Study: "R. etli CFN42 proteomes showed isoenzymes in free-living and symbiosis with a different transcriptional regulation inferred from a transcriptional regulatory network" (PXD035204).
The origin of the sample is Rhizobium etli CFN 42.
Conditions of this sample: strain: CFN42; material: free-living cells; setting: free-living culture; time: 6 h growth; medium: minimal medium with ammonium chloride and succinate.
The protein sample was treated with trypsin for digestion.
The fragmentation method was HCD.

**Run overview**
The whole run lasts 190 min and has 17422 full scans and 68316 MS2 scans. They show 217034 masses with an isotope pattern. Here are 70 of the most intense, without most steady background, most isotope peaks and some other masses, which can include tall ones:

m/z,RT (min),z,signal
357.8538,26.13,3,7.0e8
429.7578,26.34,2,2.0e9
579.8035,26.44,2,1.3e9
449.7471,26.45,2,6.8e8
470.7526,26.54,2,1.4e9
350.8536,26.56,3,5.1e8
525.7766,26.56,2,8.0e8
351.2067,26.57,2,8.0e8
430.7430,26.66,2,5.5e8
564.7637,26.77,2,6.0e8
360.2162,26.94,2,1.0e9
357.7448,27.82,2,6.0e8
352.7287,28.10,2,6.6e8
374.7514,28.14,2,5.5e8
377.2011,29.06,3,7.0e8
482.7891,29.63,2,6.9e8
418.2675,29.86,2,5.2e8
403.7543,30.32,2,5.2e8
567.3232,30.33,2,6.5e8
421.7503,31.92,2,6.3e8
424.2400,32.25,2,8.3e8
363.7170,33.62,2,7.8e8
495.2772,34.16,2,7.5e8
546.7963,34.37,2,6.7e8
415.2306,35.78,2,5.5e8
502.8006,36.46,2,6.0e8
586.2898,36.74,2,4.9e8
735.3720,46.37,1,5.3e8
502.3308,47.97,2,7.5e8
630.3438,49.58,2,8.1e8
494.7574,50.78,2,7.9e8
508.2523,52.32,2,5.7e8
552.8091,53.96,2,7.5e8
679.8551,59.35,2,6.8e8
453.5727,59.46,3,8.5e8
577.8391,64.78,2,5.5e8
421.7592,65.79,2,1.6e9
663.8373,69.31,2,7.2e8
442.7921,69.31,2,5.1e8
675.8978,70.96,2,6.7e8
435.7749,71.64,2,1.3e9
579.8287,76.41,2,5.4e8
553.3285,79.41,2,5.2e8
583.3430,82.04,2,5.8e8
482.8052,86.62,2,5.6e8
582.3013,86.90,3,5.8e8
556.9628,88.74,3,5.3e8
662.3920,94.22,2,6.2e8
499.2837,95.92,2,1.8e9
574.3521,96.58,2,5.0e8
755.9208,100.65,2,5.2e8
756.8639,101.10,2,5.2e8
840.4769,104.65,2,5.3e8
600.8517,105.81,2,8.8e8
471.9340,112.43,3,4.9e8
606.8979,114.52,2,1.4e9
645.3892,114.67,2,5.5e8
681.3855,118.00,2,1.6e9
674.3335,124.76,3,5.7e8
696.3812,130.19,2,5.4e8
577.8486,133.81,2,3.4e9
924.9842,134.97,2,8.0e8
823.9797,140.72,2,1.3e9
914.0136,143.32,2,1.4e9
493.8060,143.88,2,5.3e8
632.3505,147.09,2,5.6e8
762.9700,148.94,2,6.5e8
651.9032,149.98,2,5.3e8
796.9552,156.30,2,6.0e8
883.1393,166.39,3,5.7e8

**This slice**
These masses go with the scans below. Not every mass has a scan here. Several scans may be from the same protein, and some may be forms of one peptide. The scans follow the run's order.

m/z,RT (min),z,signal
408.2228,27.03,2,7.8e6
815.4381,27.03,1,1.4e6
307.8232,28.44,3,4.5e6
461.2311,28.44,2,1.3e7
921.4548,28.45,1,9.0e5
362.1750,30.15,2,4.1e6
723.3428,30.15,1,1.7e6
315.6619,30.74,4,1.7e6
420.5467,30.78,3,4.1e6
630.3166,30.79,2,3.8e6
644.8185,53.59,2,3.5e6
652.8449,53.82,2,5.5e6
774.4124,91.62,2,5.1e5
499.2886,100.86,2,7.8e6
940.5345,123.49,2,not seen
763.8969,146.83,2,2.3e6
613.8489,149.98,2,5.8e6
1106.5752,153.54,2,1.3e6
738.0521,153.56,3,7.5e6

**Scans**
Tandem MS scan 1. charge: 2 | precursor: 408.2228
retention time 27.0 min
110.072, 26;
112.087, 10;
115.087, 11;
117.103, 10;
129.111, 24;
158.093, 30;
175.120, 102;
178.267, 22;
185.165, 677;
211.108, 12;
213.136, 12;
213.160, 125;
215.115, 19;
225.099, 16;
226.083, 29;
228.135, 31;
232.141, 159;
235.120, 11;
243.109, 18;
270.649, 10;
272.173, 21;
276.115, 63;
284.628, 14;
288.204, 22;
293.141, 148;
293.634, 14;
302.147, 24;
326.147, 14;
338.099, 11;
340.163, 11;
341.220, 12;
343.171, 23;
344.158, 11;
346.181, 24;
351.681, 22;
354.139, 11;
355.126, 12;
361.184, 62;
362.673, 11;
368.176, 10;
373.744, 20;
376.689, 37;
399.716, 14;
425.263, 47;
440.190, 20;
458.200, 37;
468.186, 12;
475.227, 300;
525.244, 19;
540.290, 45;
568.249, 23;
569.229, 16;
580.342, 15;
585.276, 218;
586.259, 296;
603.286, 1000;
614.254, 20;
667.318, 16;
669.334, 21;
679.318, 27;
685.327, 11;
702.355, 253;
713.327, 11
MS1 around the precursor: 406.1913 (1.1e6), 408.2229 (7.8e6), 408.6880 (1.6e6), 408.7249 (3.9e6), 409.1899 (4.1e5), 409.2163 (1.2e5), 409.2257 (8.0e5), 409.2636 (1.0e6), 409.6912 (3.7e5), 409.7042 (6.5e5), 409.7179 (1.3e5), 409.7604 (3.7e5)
Interpretation: LVQNEGR
How sure: 99%
Interpreted peaks:
110.072, 26 n/a;
112.087, 10 imm(R-NH3);
115.087, 11 n/a;
117.103, 10 n/a;
129.111, 24 n/a;
158.093, 30 y1-NH3;
175.120, 102 y1;
178.267, 22 n/a;
185.165, 677 a2;
211.108, 12 n/a;
213.136, 12 n/a;
213.160, 125 b2;
215.115, 19 y2-NH3;
225.099, 16 n/a;
226.083, 29 n/a;
228.135, 31 int(VQ);
232.141, 159 y2;
235.120, 11 n/a;
243.109, 18 int(QN);
270.649, 10 n/a;
272.173, 21 n/a;
276.115, 63 n/a;
284.628, 14 n/a;
288.204, 22 n/a;
293.141, 148 y5-H2O^2+;
293.634, 14 y5-NH3^2+;
302.147, 24 y5^2+;
326.147, 14 n/a;
338.099, 11 n/a;
340.163, 11 n/a;
341.220, 12 b3;
343.171, 23 y3-H2O;
344.158, 11 y3-NH3;
346.181, 24 n/a;
351.681, 22 y6^2+;
354.139, 11 n/a;
355.126, 12 n/a;
361.184, 62 y3;
362.673, 11 n/a;
368.176, 10 n/a;
373.744, 20 n/a;
376.689, 37 n/a;
399.716, 14 n/a;
425.263, 47 n/a;
440.190, 20 n/a;
458.200, 37 y4-NH3;
468.186, 12 n/a;
475.227, 300 y4;
525.244, 19 n/a;
540.290, 45 n/a;
568.249, 23 n/a;
569.229, 16 n/a;
580.342, 15 n/a;
585.276, 218 y5-H2O;
586.259, 296 y5-NH3;
603.286, 1000 y5;
614.254, 20 n/a;
667.318, 16 n/a;
669.334, 21 n/a;
679.318, 27 n/a;
685.327, 11 y6-NH3;
702.355, 253 y6;
713.327, 11 n/a

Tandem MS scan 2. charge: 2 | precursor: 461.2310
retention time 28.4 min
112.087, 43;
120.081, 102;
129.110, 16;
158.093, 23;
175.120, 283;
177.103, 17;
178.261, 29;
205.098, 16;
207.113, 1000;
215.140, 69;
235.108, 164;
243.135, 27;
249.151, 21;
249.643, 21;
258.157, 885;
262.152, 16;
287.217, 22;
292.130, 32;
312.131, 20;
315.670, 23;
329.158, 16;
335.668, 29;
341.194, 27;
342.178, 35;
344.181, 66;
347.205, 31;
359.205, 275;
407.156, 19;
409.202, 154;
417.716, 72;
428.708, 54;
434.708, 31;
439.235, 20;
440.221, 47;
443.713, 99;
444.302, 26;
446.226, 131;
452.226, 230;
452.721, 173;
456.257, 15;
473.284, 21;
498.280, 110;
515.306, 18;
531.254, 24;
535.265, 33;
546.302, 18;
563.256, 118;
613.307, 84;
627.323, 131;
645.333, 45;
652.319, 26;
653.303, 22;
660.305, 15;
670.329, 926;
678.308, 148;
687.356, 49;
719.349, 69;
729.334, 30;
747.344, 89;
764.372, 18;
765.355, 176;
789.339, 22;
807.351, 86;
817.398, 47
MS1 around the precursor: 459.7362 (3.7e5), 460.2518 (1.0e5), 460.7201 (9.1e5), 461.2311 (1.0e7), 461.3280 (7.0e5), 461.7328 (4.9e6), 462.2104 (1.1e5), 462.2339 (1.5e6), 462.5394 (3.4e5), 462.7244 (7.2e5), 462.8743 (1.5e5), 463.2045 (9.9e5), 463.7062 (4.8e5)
Interpretation: SFGDRPSR
How sure: 99%
Interpreted peaks:
112.087, 43 imm(R-NH3);
120.081, 102 imm(F);
129.110, 16 n/a;
158.093, 23 y1-NH3;
175.120, 283 y1;
177.103, 17 int(FG-CO);
178.261, 29 n/a;
205.098, 16 int(FG);
207.113, 1000 a2;
215.140, 69 n/a;
235.108, 164 b2;
243.135, 27 n/a;
249.151, 21 y4-H2O^2+;
249.643, 21 y4-NH3^2+;
258.157, 885 y4^2+;
262.152, 16 y2;
287.217, 22 n/a;
292.130, 32 b3;
312.131, 20 n/a;
315.670, 23 y5^2+;
329.158, 16 int(GDR);
335.668, 29 y6-NH3^2+;
341.194, 27 y3-H2O;
342.178, 35 y3-NH3;
344.181, 66 y6^2+;
347.205, 31 n/a;
359.205, 275 y3;
407.156, 19 b4;
409.202, 154 y7-NH3^2+;
417.716, 72 y7^2+;
428.708, 54 n/a;
434.708, 31 n/a;
439.235, 20 n/a;
440.221, 47 n/a;
443.713, 99 n/a;
444.302, 26 n/a;
446.226, 131 n/a;
452.226, 230 precursor-H2O^2+;
452.721, 173 precursor-NH3^2+;
456.257, 15 n/a;
473.284, 21 n/a;
498.280, 110 y4-NH3;
515.306, 18 y4;
531.254, 24 n/a;
535.265, 33 a5;
546.302, 18 n/a;
563.256, 118 b5;
613.307, 84 y5-NH3;
627.323, 131 n/a;
645.333, 45 n/a;
652.319, 26 n/a;
653.303, 22 n/a;
660.305, 15 n/a;
670.329, 926 y6-NH3;
678.308, 148 n/a;
687.356, 49 y6;
719.349, 69 a7;
729.334, 30 b7-H2O;
747.344, 89 b7;
764.372, 18 n/a;
765.355, 176 n/a;
789.339, 22 n/a;
807.351, 86 n/a;
817.398, 47 y7-NH3

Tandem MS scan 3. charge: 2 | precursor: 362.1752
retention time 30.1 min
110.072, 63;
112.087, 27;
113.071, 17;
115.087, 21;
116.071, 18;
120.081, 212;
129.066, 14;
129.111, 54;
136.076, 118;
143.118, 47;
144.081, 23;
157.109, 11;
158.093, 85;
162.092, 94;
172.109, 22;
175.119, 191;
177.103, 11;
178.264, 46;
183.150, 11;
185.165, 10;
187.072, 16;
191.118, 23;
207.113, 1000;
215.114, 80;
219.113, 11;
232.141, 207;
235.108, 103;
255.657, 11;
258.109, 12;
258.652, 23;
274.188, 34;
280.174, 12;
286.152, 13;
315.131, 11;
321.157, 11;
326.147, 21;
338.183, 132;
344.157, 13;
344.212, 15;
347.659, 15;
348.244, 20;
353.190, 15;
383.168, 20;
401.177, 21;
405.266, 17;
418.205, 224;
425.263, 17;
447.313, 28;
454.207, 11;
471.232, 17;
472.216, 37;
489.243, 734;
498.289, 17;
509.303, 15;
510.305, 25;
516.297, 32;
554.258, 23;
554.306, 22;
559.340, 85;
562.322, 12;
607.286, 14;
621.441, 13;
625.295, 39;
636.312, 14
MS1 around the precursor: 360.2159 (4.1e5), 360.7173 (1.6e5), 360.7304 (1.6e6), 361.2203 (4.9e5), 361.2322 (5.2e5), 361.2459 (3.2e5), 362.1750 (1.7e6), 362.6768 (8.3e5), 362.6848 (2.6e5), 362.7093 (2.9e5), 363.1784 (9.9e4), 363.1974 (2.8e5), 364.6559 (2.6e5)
Interpretation: SFAGEGR
How sure: 95%
Interpreted peaks:
110.072, 63 n/a;
112.087, 27 imm(R-NH3);
113.071, 17 n/a;
115.087, 21 n/a;
116.071, 18 n/a;
120.081, 212 imm(F);
129.066, 14 int(AG);
129.111, 54 n/a;
136.076, 118 n/a;
143.118, 47 n/a;
144.081, 23 n/a;
157.109, 11 y1-H2O;
158.093, 85 y1-NH3;
162.092, 94 n/a;
172.109, 22 n/a;
175.119, 191 y1;
177.103, 11 n/a;
178.264, 46 n/a;
183.150, 11 n/a;
185.165, 10 n/a;
187.072, 16 int(GE);
191.118, 23 int(FA-CO);
207.113, 1000 a2;
215.114, 80 y2-NH3;
219.113, 11 int(FA);
232.141, 207 y2;
235.108, 103 b2;
255.657, 11 n/a;
258.109, 12 int(AGE);
258.652, 23 n/a;
274.188, 34 n/a;
280.174, 12 n/a;
286.152, 13 n/a;
315.131, 11 int(AGEG);
321.157, 11 n/a;
326.147, 21 n/a;
338.183, 132 n/a;
344.157, 13 y3-NH3;
344.212, 15 n/a;
347.659, 15 n/a;
348.244, 20 n/a;
353.190, 15 n/a;
383.168, 20 n/a;
401.177, 21 y4-NH3;
405.266, 17 n/a;
418.205, 224 y4;
425.263, 17 n/a;
447.313, 28 n/a;
454.207, 11 n/a;
471.232, 17 y5-H2O;
472.216, 37 y5-NH3;
489.243, 734 y5;
498.289, 17 n/a;
509.303, 15 n/a;
510.305, 25 n/a;
516.297, 32 n/a;
554.258, 23 n/a;
554.306, 22 n/a;
559.340, 85 n/a;
562.322, 12 n/a;
607.286, 14 n/a;
621.441, 13 n/a;
625.295, 39 n/a;
636.312, 14 y6

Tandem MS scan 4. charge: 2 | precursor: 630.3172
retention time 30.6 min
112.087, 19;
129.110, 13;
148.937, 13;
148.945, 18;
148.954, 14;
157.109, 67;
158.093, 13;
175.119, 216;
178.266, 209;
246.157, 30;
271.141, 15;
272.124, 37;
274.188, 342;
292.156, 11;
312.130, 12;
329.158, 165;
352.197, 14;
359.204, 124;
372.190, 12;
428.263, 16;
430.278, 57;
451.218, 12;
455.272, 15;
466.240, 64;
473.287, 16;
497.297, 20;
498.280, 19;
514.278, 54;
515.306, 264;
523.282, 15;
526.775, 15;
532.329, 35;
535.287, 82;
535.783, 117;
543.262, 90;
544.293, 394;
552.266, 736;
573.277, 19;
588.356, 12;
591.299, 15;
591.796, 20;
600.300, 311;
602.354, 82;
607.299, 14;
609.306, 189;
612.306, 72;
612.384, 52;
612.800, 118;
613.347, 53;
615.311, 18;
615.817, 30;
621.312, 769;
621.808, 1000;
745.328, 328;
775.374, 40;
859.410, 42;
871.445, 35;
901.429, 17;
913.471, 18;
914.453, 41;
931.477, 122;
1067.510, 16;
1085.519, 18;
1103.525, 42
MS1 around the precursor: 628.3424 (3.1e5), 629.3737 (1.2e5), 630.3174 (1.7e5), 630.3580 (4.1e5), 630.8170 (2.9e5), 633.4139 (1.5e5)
Interpretation: GDRPFGDRPSR
How sure: 99%
Interpreted peaks:
112.087, 19 imm(R-NH3);
129.110, 13 n/a;
148.937, 13 n/a;
148.945, 18 n/a;
148.954, 14 n/a;
157.109, 67 y1-H2O;
158.093, 13 y1-NH3;
175.119, 216 y1;
178.266, 209 n/a;
246.157, 30 n/a;
271.141, 15 n/a;
272.124, 37 n/a;
274.188, 342 n/a;
292.156, 11 n/a;
312.130, 12 b3-NH3;
329.158, 165 b3;
352.197, 14 n/a;
359.204, 124 y3;
372.190, 12 n/a;
428.263, 16 n/a;
430.278, 57 n/a;
451.218, 12 b8^2+;
455.272, 15 n/a;
466.240, 64 y8^2+;
473.287, 16 n/a;
497.297, 20 y4-H2O;
498.280, 19 y4-NH3;
514.278, 54 n/a;
515.306, 264 y4;
523.282, 15 n/a;
526.775, 15 n/a;
532.329, 35 n/a;
535.287, 82 y9-H2O^2+;
535.783, 117 y9-NH3^2+;
543.262, 90 b10^2+;
544.293, 394 y9^2+;
552.266, 736 n/a;
573.277, 19 b5;
588.356, 12 n/a;
591.299, 15 n/a;
591.796, 20 n/a;
600.300, 311 n/a;
602.354, 82 n/a;
607.299, 14 n/a;
609.306, 189 n/a;
612.306, 72 n/a;
612.384, 52 n/a;
612.800, 118 n/a;
613.347, 53 n/a;
615.311, 18 n/a;
615.817, 30 n/a;
621.312, 769 precursor-H2O^2+;
621.808, 1000 precursor-NH3^2+;
745.328, 328 b7;
775.374, 40 n/a;
859.410, 42 n/a;
871.445, 35 n/a;
901.429, 17 b8;
913.471, 18 y8-H2O;
914.453, 41 y8-NH3;
931.477, 122 y8;
1067.510, 16 b10-H2O;
1085.519, 18 b10;
1103.525, 42 n/a

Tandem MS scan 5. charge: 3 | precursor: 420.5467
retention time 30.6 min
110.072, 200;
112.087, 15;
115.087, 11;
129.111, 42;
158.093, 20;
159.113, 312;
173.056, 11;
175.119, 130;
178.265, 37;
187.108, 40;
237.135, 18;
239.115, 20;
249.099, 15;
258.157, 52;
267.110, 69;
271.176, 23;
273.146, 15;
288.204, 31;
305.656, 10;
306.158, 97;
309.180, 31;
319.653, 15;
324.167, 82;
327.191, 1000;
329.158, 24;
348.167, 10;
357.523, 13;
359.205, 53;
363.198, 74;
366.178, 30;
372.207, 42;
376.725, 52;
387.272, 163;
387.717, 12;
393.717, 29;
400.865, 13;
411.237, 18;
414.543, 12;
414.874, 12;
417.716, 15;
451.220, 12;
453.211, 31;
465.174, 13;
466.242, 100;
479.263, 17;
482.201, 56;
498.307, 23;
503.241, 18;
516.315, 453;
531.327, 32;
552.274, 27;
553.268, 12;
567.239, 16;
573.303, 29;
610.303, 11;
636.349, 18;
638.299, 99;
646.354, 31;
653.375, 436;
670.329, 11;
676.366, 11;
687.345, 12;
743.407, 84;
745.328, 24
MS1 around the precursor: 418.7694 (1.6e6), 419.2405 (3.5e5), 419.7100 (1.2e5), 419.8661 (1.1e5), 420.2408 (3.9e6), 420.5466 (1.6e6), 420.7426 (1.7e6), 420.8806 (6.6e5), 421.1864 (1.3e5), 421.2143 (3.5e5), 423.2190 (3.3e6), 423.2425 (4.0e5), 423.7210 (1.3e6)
Same neutral mass as scan 4, at another charge and at about the same time. The peaks in common include that scan's b3, b7, b8^2+, y1, y3 and y8^2+.
Interpretation: GDRPFGDRPSR
How sure: 90%
Interpreted peaks:
110.072, 200 n/a;
112.087, 15 imm(R-NH3);
115.087, 11 n/a;
129.111, 42 n/a;
158.093, 20 y1-NH3;
159.113, 312 n/a;
173.056, 11 b2;
175.119, 130 y1;
178.265, 37 n/a;
187.108, 40 n/a;
237.135, 18 n/a;
239.115, 20 n/a;
249.099, 15 n/a;
258.157, 52 y4^2+;
267.110, 69 n/a;
271.176, 23 n/a;
273.146, 15 n/a;
288.204, 31 n/a;
305.656, 10 n/a;
306.158, 97 n/a;
309.180, 31 n/a;
319.653, 15 n/a;
324.167, 82 n/a;
327.191, 1000 n/a;
329.158, 24 b3;
348.167, 10 n/a;
357.523, 13 n/a;
359.205, 53 y3;
363.198, 74 y9^3+;
366.178, 30 n/a;
372.207, 42 n/a;
376.725, 52 n/a;
387.272, 163 n/a;
387.717, 12 n/a;
393.717, 29 n/a;
400.865, 13 n/a;
411.237, 18 n/a;
414.543, 12 precursor-H2O^3+;
414.874, 12 precursor-NH3^3+;
417.716, 15 y7^2+;
451.220, 12 b8^2+;
453.211, 31 n/a;
465.174, 13 n/a;
466.242, 100 y8^2+;
479.263, 17 n/a;
482.201, 56 n/a;
498.307, 23 n/a;
503.241, 18 n/a;
516.315, 453 n/a;
531.327, 32 n/a;
552.274, 27 n/a;
553.268, 12 n/a;
567.239, 16 n/a;
573.303, 29 n/a;
610.303, 11 n/a;
636.349, 18 n/a;
638.299, 99 n/a;
646.354, 31 n/a;
653.375, 436 n/a;
670.329, 11 y6-NH3;
676.366, 11 n/a;
687.345, 12 n/a;
743.407, 84 n/a;
745.328, 24 b7
Looks chimeric with: SVHEVIR, 2+, precursor 420.24. Ions: b2 187.108, y2 288.204, b3 324.167, y3 387.272, b4 453.211, y4 516.315, y5 653.375

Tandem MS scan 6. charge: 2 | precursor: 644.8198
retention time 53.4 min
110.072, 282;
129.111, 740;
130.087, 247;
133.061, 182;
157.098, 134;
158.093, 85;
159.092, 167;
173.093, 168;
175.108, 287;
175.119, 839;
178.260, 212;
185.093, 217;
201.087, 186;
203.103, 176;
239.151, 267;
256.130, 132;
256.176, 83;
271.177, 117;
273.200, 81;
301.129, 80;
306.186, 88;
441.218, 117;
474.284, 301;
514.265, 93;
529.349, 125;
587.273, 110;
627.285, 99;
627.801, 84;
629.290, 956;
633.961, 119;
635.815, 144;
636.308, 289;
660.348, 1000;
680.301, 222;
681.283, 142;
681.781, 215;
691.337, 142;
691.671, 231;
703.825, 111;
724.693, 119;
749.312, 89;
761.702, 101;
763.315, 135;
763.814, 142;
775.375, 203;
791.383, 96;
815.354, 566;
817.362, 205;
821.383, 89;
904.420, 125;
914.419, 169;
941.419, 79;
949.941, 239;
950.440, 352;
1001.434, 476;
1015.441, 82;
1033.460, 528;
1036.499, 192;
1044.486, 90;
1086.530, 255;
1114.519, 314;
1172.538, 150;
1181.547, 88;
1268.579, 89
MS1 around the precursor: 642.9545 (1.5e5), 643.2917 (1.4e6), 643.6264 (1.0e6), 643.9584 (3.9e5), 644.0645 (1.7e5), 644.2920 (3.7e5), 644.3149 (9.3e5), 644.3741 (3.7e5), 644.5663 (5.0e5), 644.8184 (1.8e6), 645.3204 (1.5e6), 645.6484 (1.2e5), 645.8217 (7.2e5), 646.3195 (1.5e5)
Interpretation: VREEDGEWIR
How sure: 99%
Interpreted peaks:
110.072, 282 n/a;
129.111, 740 n/a;
130.087, 247 n/a;
133.061, 182 n/a;
157.098, 134 n/a;
158.093, 85 y1-NH3;
159.092, 167 imm(W);
173.093, 168 n/a;
175.108, 287 n/a;
175.119, 839 y1;
178.260, 212 n/a;
185.093, 217 n/a;
201.087, 186 n/a;
203.103, 176 n/a;
239.151, 267 b2-NH3;
256.130, 132 n/a;
256.176, 83 b2;
271.177, 117 y2-NH3;
273.200, 81 n/a;
301.129, 80 n/a;
306.186, 88 n/a;
441.218, 117 n/a;
474.284, 301 y3;
514.265, 93 b4;
529.349, 125 n/a;
587.273, 110 n/a;
627.285, 99 n/a;
627.801, 84 n/a;
629.290, 956 b5;
633.961, 119 n/a;
635.815, 144 precursor-H2O^2+;
636.308, 289 precursor-NH3^2+;
660.348, 1000 y5;
680.301, 222 n/a;
681.283, 142 n/a;
681.781, 215 n/a;
691.337, 142 n/a;
691.671, 231 n/a;
703.825, 111 n/a;
724.693, 119 n/a;
749.312, 89 n/a;
761.702, 101 n/a;
763.315, 135 n/a;
763.814, 142 n/a;
775.375, 203 y6;
791.383, 96 n/a;
815.354, 566 b7;
817.362, 205 n/a;
821.383, 89 n/a;
904.420, 125 y7;
914.419, 169 n/a;
941.419, 79 n/a;
949.941, 239 n/a;
950.440, 352 n/a;
1001.434, 476 b8;
1015.441, 82 y8-H2O;
1033.460, 528 y8;
1036.499, 192 n/a;
1044.486, 90 n/a;
1086.530, 255 a9;
1114.519, 314 b9;
1172.538, 150 y9-NH3;
1181.547, 88 n/a;
1268.579, 89 n/a

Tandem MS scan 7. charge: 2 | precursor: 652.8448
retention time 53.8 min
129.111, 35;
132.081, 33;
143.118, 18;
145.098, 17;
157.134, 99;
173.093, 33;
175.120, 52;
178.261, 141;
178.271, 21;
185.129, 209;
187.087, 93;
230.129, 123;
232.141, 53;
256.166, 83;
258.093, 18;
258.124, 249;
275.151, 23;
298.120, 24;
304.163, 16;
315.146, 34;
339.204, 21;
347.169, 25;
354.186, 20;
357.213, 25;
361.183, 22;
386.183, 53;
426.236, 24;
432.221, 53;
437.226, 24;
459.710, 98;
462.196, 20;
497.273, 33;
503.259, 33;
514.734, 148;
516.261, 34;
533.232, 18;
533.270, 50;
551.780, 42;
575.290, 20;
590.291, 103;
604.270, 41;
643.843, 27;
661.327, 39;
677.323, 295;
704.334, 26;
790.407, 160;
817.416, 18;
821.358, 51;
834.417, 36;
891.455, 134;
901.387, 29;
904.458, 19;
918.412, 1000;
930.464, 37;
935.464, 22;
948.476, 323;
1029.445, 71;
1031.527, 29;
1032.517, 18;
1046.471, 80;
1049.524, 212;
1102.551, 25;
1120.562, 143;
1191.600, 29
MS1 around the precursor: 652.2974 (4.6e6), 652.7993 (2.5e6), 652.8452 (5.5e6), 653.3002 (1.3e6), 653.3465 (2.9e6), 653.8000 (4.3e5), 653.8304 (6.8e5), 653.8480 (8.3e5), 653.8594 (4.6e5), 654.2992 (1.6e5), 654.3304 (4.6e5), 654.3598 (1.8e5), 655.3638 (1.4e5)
Interpretation: LAATGTLSSAQER
How sure: 99%
Interpreted peaks:
129.111, 35 n/a;
132.081, 33 n/a;
143.118, 18 n/a;
145.098, 17 int(AT-CO);
157.134, 99 a2;
173.093, 33 int(AT);
175.120, 52 y1;
178.261, 141 n/a;
178.271, 21 n/a;
185.129, 209 b2;
187.087, 93 n/a;
230.129, 123 n/a;
232.141, 53 n/a;
256.166, 83 b3;
258.093, 18 n/a;
258.124, 249 n/a;
275.151, 23 n/a;
298.120, 24 n/a;
304.163, 16 y2;
315.146, 34 n/a;
339.204, 21 b4-H2O;
347.169, 25 n/a;
354.186, 20 n/a;
357.213, 25 b4;
361.183, 22 n/a;
386.183, 53 n/a;
426.236, 24 n/a;
432.221, 53 y3;
437.226, 24 y8-H2O^2+;
459.710, 98 n/a;
462.196, 20 n/a;
497.273, 33 b6-H2O;
503.259, 33 y4;
514.734, 148 n/a;
516.261, 34 y10-H2O^2+;
533.232, 18 n/a;
533.270, 50 n/a;
551.780, 42 y11-H2O^2+;
575.290, 20 n/a;
590.291, 103 y5;
604.270, 41 n/a;
643.843, 27 precursor-H2O^2+;
661.327, 39 n/a;
677.323, 295 y6;
704.334, 26 n/a;
790.407, 160 y7;
817.416, 18 n/a;
821.358, 51 n/a;
834.417, 36 n/a;
891.455, 134 y8;
901.387, 29 n/a;
904.458, 19 n/a;
918.412, 1000 n/a;
930.464, 37 y9-H2O;
935.464, 22 n/a;
948.476, 323 y9;
1029.445, 71 n/a;
1031.527, 29 n/a;
1032.517, 18 n/a;
1046.471, 80 n/a;
1049.524, 212 y10;
1102.551, 25 y11-H2O;
1120.562, 143 y11;
1191.600, 29 y12
Looks chimeric with: AWQPC[+57.0215]QTAEGR, 2+, precursor 652.30. Ions: y2 232.141, b2 258.124, y3 361.183, b3 386.183, y5 533.270, y6 661.327, y7 821.358, y8 918.412, y9 1046.471

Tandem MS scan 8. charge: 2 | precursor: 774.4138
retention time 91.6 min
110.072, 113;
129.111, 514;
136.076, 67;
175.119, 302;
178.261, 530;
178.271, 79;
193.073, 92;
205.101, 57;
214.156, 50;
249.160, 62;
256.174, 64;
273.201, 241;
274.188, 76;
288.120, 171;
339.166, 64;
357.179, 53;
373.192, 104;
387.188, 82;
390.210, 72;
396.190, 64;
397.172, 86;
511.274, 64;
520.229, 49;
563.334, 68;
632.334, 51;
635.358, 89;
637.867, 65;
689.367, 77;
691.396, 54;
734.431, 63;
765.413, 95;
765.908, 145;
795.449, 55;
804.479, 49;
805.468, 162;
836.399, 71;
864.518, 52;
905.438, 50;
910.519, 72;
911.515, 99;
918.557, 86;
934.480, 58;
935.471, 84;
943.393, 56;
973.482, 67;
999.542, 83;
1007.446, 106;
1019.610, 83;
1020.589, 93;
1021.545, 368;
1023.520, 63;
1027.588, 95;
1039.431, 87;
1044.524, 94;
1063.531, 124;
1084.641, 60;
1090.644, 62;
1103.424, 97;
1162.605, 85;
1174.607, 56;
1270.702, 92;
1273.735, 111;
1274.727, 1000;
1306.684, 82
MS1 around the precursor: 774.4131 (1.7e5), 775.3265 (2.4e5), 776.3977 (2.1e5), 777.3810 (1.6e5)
Interpretation: QLGDLPEGHVVEVR
How sure: 80%
Interpreted peaks:
110.072, 113 imm(H);
129.111, 514 n/a;
136.076, 67 n/a;
175.119, 302 y1;
178.261, 530 n/a;
178.271, 79 n/a;
193.073, 92 n/a;
205.101, 57 n/a;
214.156, 50 a2;
249.160, 62 n/a;
256.174, 64 n/a;
273.201, 241 n/a;
274.188, 76 y2;
288.120, 171 n/a;
339.166, 64 n/a;
357.179, 53 n/a;
373.192, 104 n/a;
387.188, 82 n/a;
390.210, 72 n/a;
396.190, 64 b4-H2O;
397.172, 86 b4-NH3;
511.274, 64 y9^2+;
520.229, 49 n/a;
563.334, 68 n/a;
632.334, 51 n/a;
635.358, 89 n/a;
637.867, 65 n/a;
689.367, 77 n/a;
691.396, 54 n/a;
734.431, 63 n/a;
765.413, 95 precursor-H2O^2+;
765.908, 145 precursor-NH3^2+;
795.449, 55 y7;
804.479, 49 n/a;
805.468, 162 n/a;
836.399, 71 n/a;
864.518, 52 n/a;
905.438, 50 n/a;
910.519, 72 n/a;
911.515, 99 n/a;
918.557, 86 n/a;
934.480, 58 n/a;
935.471, 84 n/a;
943.393, 56 n/a;
973.482, 67 n/a;
999.542, 83 n/a;
1007.446, 106 n/a;
1019.610, 83 n/a;
1020.589, 93 n/a;
1021.545, 368 y9;
1023.520, 63 n/a;
1027.588, 95 n/a;
1039.431, 87 n/a;
1044.524, 94 n/a;
1063.531, 124 n/a;
1084.641, 60 n/a;
1090.644, 62 n/a;
1103.424, 97 n/a;
1162.605, 85 n/a;
1174.607, 56 n/a;
1270.702, 92 n/a;
1273.735, 111 n/a;
1274.727, 1000 n/a;
1306.684, 82 y12

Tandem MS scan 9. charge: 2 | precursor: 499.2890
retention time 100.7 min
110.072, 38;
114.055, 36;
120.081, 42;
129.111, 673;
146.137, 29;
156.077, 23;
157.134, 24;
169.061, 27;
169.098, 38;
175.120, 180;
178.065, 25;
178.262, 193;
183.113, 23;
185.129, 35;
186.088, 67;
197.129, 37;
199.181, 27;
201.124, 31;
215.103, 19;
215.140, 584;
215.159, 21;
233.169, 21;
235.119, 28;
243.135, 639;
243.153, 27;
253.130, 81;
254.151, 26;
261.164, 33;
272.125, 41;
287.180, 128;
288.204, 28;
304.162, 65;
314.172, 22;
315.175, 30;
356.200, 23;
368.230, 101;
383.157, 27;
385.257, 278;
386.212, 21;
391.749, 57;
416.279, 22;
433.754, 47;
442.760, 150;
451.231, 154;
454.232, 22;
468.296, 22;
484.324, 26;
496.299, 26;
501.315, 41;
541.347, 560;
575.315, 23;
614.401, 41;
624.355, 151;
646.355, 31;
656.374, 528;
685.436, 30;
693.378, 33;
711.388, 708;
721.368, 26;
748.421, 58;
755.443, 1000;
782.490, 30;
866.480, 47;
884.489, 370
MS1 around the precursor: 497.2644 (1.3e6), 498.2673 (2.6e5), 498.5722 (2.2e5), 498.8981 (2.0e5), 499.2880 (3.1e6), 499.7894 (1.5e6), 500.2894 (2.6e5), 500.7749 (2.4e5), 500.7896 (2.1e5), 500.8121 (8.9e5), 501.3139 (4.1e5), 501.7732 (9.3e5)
Interpretation: IEVDGVPIR
How sure: 99%
Interpreted peaks:
110.072, 38 n/a;
114.055, 36 n/a;
120.081, 42 n/a;
129.111, 673 n/a;
146.137, 29 n/a;
156.077, 23 n/a;
157.134, 24 n/a;
169.061, 27 n/a;
169.098, 38 n/a;
175.120, 180 y1;
178.065, 25 n/a;
178.262, 193 n/a;
183.113, 23 n/a;
185.129, 35 n/a;
186.088, 67 n/a;
197.129, 37 int(VP);
199.181, 27 n/a;
201.124, 31 n/a;
215.103, 19 int(VD);
215.140, 584 a2;
215.159, 21 n/a;
233.169, 21 n/a;
235.119, 28 n/a;
243.135, 639 b2;
243.153, 27 n/a;
253.130, 81 n/a;
254.151, 26 int(GVP);
261.164, 33 n/a;
272.125, 41 int(VDG);
287.180, 128 n/a;
288.204, 28 y2;
304.162, 65 n/a;
314.172, 22 n/a;
315.175, 30 n/a;
356.200, 23 n/a;
368.230, 101 y3-NH3;
383.157, 27 n/a;
385.257, 278 y3;
386.212, 21 n/a;
391.749, 57 n/a;
416.279, 22 n/a;
433.754, 47 n/a;
442.760, 150 n/a;
451.231, 154 n/a;
454.232, 22 n/a;
468.296, 22 n/a;
484.324, 26 y4;
496.299, 26 n/a;
501.315, 41 n/a;
541.347, 560 y5;
575.315, 23 n/a;
614.401, 41 n/a;
624.355, 151 n/a;
646.355, 31 n/a;
656.374, 528 y6;
685.436, 30 n/a;
693.378, 33 n/a;
711.388, 708 n/a;
721.368, 26 n/a;
748.421, 58 n/a;
755.443, 1000 y7;
782.490, 30 n/a;
866.480, 47 y8-H2O;
884.489, 370 y8

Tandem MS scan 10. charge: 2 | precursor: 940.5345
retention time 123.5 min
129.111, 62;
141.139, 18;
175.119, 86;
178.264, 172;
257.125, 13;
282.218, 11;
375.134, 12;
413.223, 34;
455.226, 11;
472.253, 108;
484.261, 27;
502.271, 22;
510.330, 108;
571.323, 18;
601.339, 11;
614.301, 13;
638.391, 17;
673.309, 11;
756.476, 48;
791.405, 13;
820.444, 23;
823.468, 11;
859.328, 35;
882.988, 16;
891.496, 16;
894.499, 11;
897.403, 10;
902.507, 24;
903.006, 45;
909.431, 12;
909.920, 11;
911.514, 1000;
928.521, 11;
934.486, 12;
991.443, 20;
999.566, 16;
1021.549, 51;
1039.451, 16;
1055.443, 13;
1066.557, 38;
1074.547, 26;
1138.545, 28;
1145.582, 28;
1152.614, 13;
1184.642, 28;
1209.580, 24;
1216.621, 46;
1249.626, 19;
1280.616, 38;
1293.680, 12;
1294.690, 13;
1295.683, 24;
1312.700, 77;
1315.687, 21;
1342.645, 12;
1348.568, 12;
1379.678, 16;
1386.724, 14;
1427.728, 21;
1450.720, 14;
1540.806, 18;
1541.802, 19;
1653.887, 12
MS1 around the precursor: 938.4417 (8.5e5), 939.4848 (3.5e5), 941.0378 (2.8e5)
Interpretation: unassigned

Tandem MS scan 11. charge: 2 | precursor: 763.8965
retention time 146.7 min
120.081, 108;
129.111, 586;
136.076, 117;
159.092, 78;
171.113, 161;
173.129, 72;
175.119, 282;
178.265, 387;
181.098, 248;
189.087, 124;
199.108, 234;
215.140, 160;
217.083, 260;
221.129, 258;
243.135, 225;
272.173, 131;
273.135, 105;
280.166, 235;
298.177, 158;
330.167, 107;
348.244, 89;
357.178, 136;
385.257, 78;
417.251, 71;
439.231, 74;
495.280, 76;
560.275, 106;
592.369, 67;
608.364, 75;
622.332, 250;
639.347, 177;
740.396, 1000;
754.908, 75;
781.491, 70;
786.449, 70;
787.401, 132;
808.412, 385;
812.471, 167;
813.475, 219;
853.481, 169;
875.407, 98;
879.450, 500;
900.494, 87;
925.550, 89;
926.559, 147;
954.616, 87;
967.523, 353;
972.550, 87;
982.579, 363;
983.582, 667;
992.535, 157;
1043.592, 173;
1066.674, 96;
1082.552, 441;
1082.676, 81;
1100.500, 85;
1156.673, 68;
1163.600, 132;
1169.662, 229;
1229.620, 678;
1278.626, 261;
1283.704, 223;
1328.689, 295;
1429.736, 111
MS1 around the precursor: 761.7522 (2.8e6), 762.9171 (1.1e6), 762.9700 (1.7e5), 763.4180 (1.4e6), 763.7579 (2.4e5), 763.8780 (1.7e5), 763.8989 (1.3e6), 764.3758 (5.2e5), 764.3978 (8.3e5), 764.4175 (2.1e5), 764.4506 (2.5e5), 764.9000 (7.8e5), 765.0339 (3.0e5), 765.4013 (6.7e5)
Interpretation: PTVFDNLPEELPR
How sure: 99%
Interpreted peaks:
120.081, 108 imm(F);
129.111, 586 n/a;
136.076, 117 n/a;
159.092, 78 n/a;
171.113, 161 a2;
173.129, 72 n/a;
175.119, 282 y1;
178.265, 387 n/a;
181.098, 248 b2-H2O;
189.087, 124 n/a;
199.108, 234 b2;
215.140, 160 n/a;
217.083, 260 n/a;
221.129, 258 n/a;
243.135, 225 n/a;
272.173, 131 y2;
273.135, 105 n/a;
280.166, 235 b3-H2O;
298.177, 158 b3;
330.167, 107 n/a;
348.244, 89 n/a;
357.178, 136 n/a;
385.257, 78 y3;
417.251, 71 n/a;
439.231, 74 n/a;
495.280, 76 n/a;
560.275, 106 b5;
592.369, 67 n/a;
608.364, 75 n/a;
622.332, 250 n/a;
639.347, 177 n/a;
740.396, 1000 y6;
754.908, 75 n/a;
781.491, 70 n/a;
786.449, 70 n/a;
787.401, 132 b7;
808.412, 385 n/a;
812.471, 167 n/a;
813.475, 219 n/a;
853.481, 169 y7;
875.407, 98 n/a;
879.450, 500 n/a;
900.494, 87 n/a;
925.550, 89 n/a;
926.559, 147 n/a;
954.616, 87 n/a;
967.523, 353 y8;
972.550, 87 n/a;
982.579, 363 n/a;
983.582, 667 n/a;
992.535, 157 n/a;
1043.592, 173 n/a;
1066.674, 96 n/a;
1082.552, 441 y9;
1082.676, 81 n/a;
1100.500, 85 n/a;
1156.673, 68 n/a;
1163.600, 132 n/a;
1169.662, 229 n/a;
1229.620, 678 y10;
1278.626, 261 n/a;
1283.704, 223 n/a;
1328.689, 295 y11;
1429.736, 111 y12

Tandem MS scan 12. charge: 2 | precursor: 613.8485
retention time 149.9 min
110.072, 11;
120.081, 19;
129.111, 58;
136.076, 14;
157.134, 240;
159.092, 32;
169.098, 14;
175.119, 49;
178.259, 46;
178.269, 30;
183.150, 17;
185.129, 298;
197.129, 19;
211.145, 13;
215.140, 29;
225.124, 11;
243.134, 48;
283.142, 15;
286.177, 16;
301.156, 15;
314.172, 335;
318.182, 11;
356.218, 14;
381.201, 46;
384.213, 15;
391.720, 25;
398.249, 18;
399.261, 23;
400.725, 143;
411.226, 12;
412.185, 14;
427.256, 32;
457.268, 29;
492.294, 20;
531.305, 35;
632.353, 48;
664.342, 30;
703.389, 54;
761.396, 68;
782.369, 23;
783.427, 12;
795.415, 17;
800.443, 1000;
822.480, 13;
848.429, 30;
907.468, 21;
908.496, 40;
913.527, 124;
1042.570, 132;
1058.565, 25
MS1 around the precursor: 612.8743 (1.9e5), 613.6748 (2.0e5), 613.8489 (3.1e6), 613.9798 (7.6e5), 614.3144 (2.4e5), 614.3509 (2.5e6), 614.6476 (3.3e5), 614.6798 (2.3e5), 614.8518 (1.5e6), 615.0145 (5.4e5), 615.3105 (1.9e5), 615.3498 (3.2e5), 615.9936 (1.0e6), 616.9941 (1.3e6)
Interpretation: ALELPATGWLR
How sure: 99%
Interpreted peaks:
110.072, 11 n/a;
120.081, 19 n/a;
129.111, 58 n/a;
136.076, 14 n/a;
157.134, 240 a2;
159.092, 32 imm(W);
169.098, 14 int(PA);
175.119, 49 y1;
178.259, 46 n/a;
178.269, 30 n/a;
183.150, 17 int(LP-CO);
185.129, 298 b2;
197.129, 19 n/a;
211.145, 13 int(LP);
215.140, 29 int(LE-CO);
225.124, 11 int(LE-H2O);
243.134, 48 int(LE);
283.142, 15 n/a;
286.177, 16 a3;
301.156, 15 n/a;
314.172, 335 b3;
318.182, 11 n/a;
356.218, 14 int(LEL);
381.201, 46 n/a;
384.213, 15 n/a;
391.720, 25 y7-H2O^2+;
398.249, 18 n/a;
399.261, 23 a4;
400.725, 143 y7^2+;
411.226, 12 int(ELPA);
412.185, 14 n/a;
427.256, 32 b4;
457.268, 29 y8^2+;
492.294, 20 n/a;
531.305, 35 y4;
632.353, 48 y5;
664.342, 30 n/a;
703.389, 54 y6;
761.396, 68 n/a;
782.369, 23 n/a;
783.427, 12 n/a;
795.415, 17 n/a;
800.443, 1000 y7;
822.480, 13 n/a;
848.429, 30 n/a;
907.468, 21 n/a;
908.496, 40 n/a;
913.527, 124 y8;
1042.570, 132 y9;
1058.565, 25 n/a

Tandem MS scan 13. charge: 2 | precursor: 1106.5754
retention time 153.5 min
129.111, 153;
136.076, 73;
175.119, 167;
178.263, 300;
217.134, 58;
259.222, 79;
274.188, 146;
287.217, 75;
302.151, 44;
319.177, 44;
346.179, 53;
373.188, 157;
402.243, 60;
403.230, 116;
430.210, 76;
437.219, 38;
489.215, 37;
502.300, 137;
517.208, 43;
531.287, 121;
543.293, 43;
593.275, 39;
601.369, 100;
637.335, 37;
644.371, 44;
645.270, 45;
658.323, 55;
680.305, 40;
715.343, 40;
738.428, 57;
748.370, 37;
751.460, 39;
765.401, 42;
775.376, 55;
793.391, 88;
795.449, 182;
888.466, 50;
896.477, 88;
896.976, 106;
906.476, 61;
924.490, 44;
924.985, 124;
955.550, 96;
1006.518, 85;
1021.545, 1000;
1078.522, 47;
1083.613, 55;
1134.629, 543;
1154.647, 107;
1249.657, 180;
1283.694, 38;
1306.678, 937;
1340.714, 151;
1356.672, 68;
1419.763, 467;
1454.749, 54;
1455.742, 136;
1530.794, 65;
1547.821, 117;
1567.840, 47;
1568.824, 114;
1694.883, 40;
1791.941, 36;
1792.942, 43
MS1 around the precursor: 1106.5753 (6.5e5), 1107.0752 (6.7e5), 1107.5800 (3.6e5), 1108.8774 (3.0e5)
Interpretation: ISYGPFQLGDLPEGHVVEVR
How sure: 99%
Interpreted peaks:
129.111, 153 n/a;
136.076, 73 imm(Y);
175.119, 167 y1;
178.263, 300 n/a;
217.134, 58 n/a;
259.222, 79 n/a;
274.188, 146 y2;
287.217, 75 n/a;
302.151, 44 int(GPF);
319.177, 44 n/a;
346.179, 53 b3-H2O;
373.188, 157 int(PFQ);
402.243, 60 n/a;
403.230, 116 y3;
430.210, 76 int(GPFQ);
437.219, 38 n/a;
489.215, 37 n/a;
502.300, 137 y4;
517.208, 43 n/a;
531.287, 121 n/a;
543.293, 43 int(PFQLG);
593.275, 39 n/a;
601.369, 100 y5;
637.335, 37 n/a;
644.371, 44 n/a;
645.270, 45 n/a;
658.323, 55 int(PFQLGD);
680.305, 40 n/a;
715.343, 40 n/a;
738.428, 57 y6;
748.370, 37 n/a;
751.460, 39 n/a;
765.401, 42 y14-H2O^2+;
775.376, 55 b7-H2O;
793.391, 88 b7;
795.449, 182 y7;
888.466, 50 b8-H2O;
896.477, 88 y16^2+;
896.976, 106 y16^2+ M+1;
906.476, 61 b8;
924.490, 44 y8;
924.985, 124 y17^2+;
955.550, 96 n/a;
1006.518, 85 y18^2+;
1021.545, 1000 y9;
1078.522, 47 b10;
1083.613, 55 n/a;
1134.629, 543 y10;
1154.647, 107 n/a;
1249.657, 180 y11;
1283.694, 38 n/a;
1306.678, 937 y12;
1340.714, 151 n/a;
1356.672, 68 n/a;
1419.763, 467 y13;
1454.749, 54 n/a;
1455.742, 136 n/a;
1530.794, 65 y14-NH3;
1547.821, 117 y14;
1567.840, 47 n/a;
1568.824, 114 n/a;
1694.883, 40 y15;
1791.941, 36 y16;
1792.942, 43 y16 M+1

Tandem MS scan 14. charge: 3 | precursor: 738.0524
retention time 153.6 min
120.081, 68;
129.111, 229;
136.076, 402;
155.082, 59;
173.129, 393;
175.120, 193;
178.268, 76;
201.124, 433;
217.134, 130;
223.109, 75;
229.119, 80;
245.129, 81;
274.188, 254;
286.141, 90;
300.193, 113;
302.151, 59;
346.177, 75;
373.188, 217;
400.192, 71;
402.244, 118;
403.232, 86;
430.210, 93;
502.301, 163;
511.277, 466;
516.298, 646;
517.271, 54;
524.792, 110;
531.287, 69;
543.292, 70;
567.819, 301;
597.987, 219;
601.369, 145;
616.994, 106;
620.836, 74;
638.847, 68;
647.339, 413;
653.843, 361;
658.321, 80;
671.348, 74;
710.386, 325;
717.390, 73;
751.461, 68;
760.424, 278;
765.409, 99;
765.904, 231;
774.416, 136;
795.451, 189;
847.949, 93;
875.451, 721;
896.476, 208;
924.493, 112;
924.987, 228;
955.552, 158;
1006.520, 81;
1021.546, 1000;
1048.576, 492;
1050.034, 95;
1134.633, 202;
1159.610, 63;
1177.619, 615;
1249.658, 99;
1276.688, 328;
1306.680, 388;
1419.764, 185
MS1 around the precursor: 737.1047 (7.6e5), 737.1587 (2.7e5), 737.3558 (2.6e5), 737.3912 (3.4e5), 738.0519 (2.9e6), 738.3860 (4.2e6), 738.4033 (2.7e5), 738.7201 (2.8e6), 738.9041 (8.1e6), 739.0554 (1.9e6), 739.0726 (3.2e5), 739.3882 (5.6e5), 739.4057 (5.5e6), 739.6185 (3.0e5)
Same neutral mass as scan 13, at another charge and at about the same time. Shared peaks include that scan's y9, y10, y11, y12, y13, y16^2+, y17^2+ and y18^2+.
Interpretation: ISYGPFQLGDLPEGHVVEVR
How sure: 99%
Interpreted peaks:
120.081, 68 imm(F);
129.111, 229 n/a;
136.076, 402 imm(Y);
155.082, 59 int(GP);
173.129, 393 a2;
175.120, 193 y1;
178.268, 76 n/a;
201.124, 433 b2;
217.134, 130 int(PF-CO);
223.109, 75 n/a;
229.119, 80 int(DL);
245.129, 81 int(PF);
274.188, 254 y2;
286.141, 90 int(LGD);
300.193, 113 n/a;
302.151, 59 int(GPF);
346.177, 75 b3-H2O;
373.188, 217 int(PFQ);
400.192, 71 n/a;
402.244, 118 n/a;
403.232, 86 y3;
430.210, 93 int(GPFQ);
502.301, 163 y4;
511.277, 466 y9^2+;
516.298, 646 n/a;
517.271, 54 n/a;
524.792, 110 n/a;
531.287, 69 n/a;
543.292, 70 int(PFQLG);
567.819, 301 y10^2+;
597.987, 219 n/a;
601.369, 145 y5;
616.994, 106 y17^3+;
620.836, 74 n/a;
638.847, 68 n/a;
647.339, 413 n/a;
653.843, 361 y12^2+;
658.321, 80 int(PFQLGD);
671.348, 74 y18^3+;
710.386, 325 y13^2+;
717.390, 73 n/a;
751.461, 68 n/a;
760.424, 278 n/a;
765.409, 99 y14-H2O^2+;
765.904, 231 y14-NH3^2+;
774.416, 136 y14^2+;
795.451, 189 y7;
847.949, 93 y15^2+;
875.451, 721 n/a;
896.476, 208 y16^2+;
924.493, 112 y8;
924.987, 228 y17^2+;
955.552, 158 n/a;
1006.520, 81 y18^2+;
1021.546, 1000 y9;
1048.576, 492 n/a;
1050.034, 95 y19^2+;
1134.633, 202 y10;
1159.610, 63 n/a;
1177.619, 615 n/a;
1249.658, 99 y11;
1276.688, 328 n/a;
1306.680, 388 y12;
1419.764, 185 y13

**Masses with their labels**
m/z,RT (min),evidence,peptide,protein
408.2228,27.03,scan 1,LVQNEGR,rpoD
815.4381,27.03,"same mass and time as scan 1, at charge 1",LVQNEGR,rpoD
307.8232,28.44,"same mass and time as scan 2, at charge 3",SFGDRPSR,rluB
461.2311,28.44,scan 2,SFGDRPSR,rluB
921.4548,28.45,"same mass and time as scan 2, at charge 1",SFGDRPSR,rluB
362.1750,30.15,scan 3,SFAGEGR,rluB
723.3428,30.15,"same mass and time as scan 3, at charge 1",SFAGEGR,rluB
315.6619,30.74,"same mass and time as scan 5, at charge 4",GDRPFGDRPSR,rluB
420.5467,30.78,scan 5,GDRPFGDRPSR,rluB
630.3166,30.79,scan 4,GDRPFGDRPSR,rluB
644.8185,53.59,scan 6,VREEDGEWIR,rluB
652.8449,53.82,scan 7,LAATGTLSSAQER,rpoD
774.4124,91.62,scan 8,QLGDLPEGHVVEVR (uncertain),"rluB, if the peptide is right"
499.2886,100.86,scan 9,IEVDGVPIR,rluB
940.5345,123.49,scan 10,unknown,-
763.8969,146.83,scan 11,PTVFDNLPEELPR,rluB
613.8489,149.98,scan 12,ALELPATGWLR,rluB
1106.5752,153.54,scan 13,ISYGPFQLGDLPEGHVVEVR,rluB
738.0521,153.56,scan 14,ISYGPFQLGDLPEGHVVEVR,rluB

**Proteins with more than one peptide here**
- Scans 1 and 7: 2 peptides of RNA polymerase sigma factor RpoD (rpoD, Q2K619). These scans cover residues 303-315 and 352-358 of its 685 residues.
- Scans 2, 3, 4, 5, 6, 9, 11, 12, 13 and 14: 8 peptides of Pseudouridine synthase (rluB, Q2KBZ0). These scans cover residues 98-106, 133-145, 171-181, 256-275, 430-439, 458-465, 505-515 and 543-549 of its 628 residues. Scan 8 may belong here too.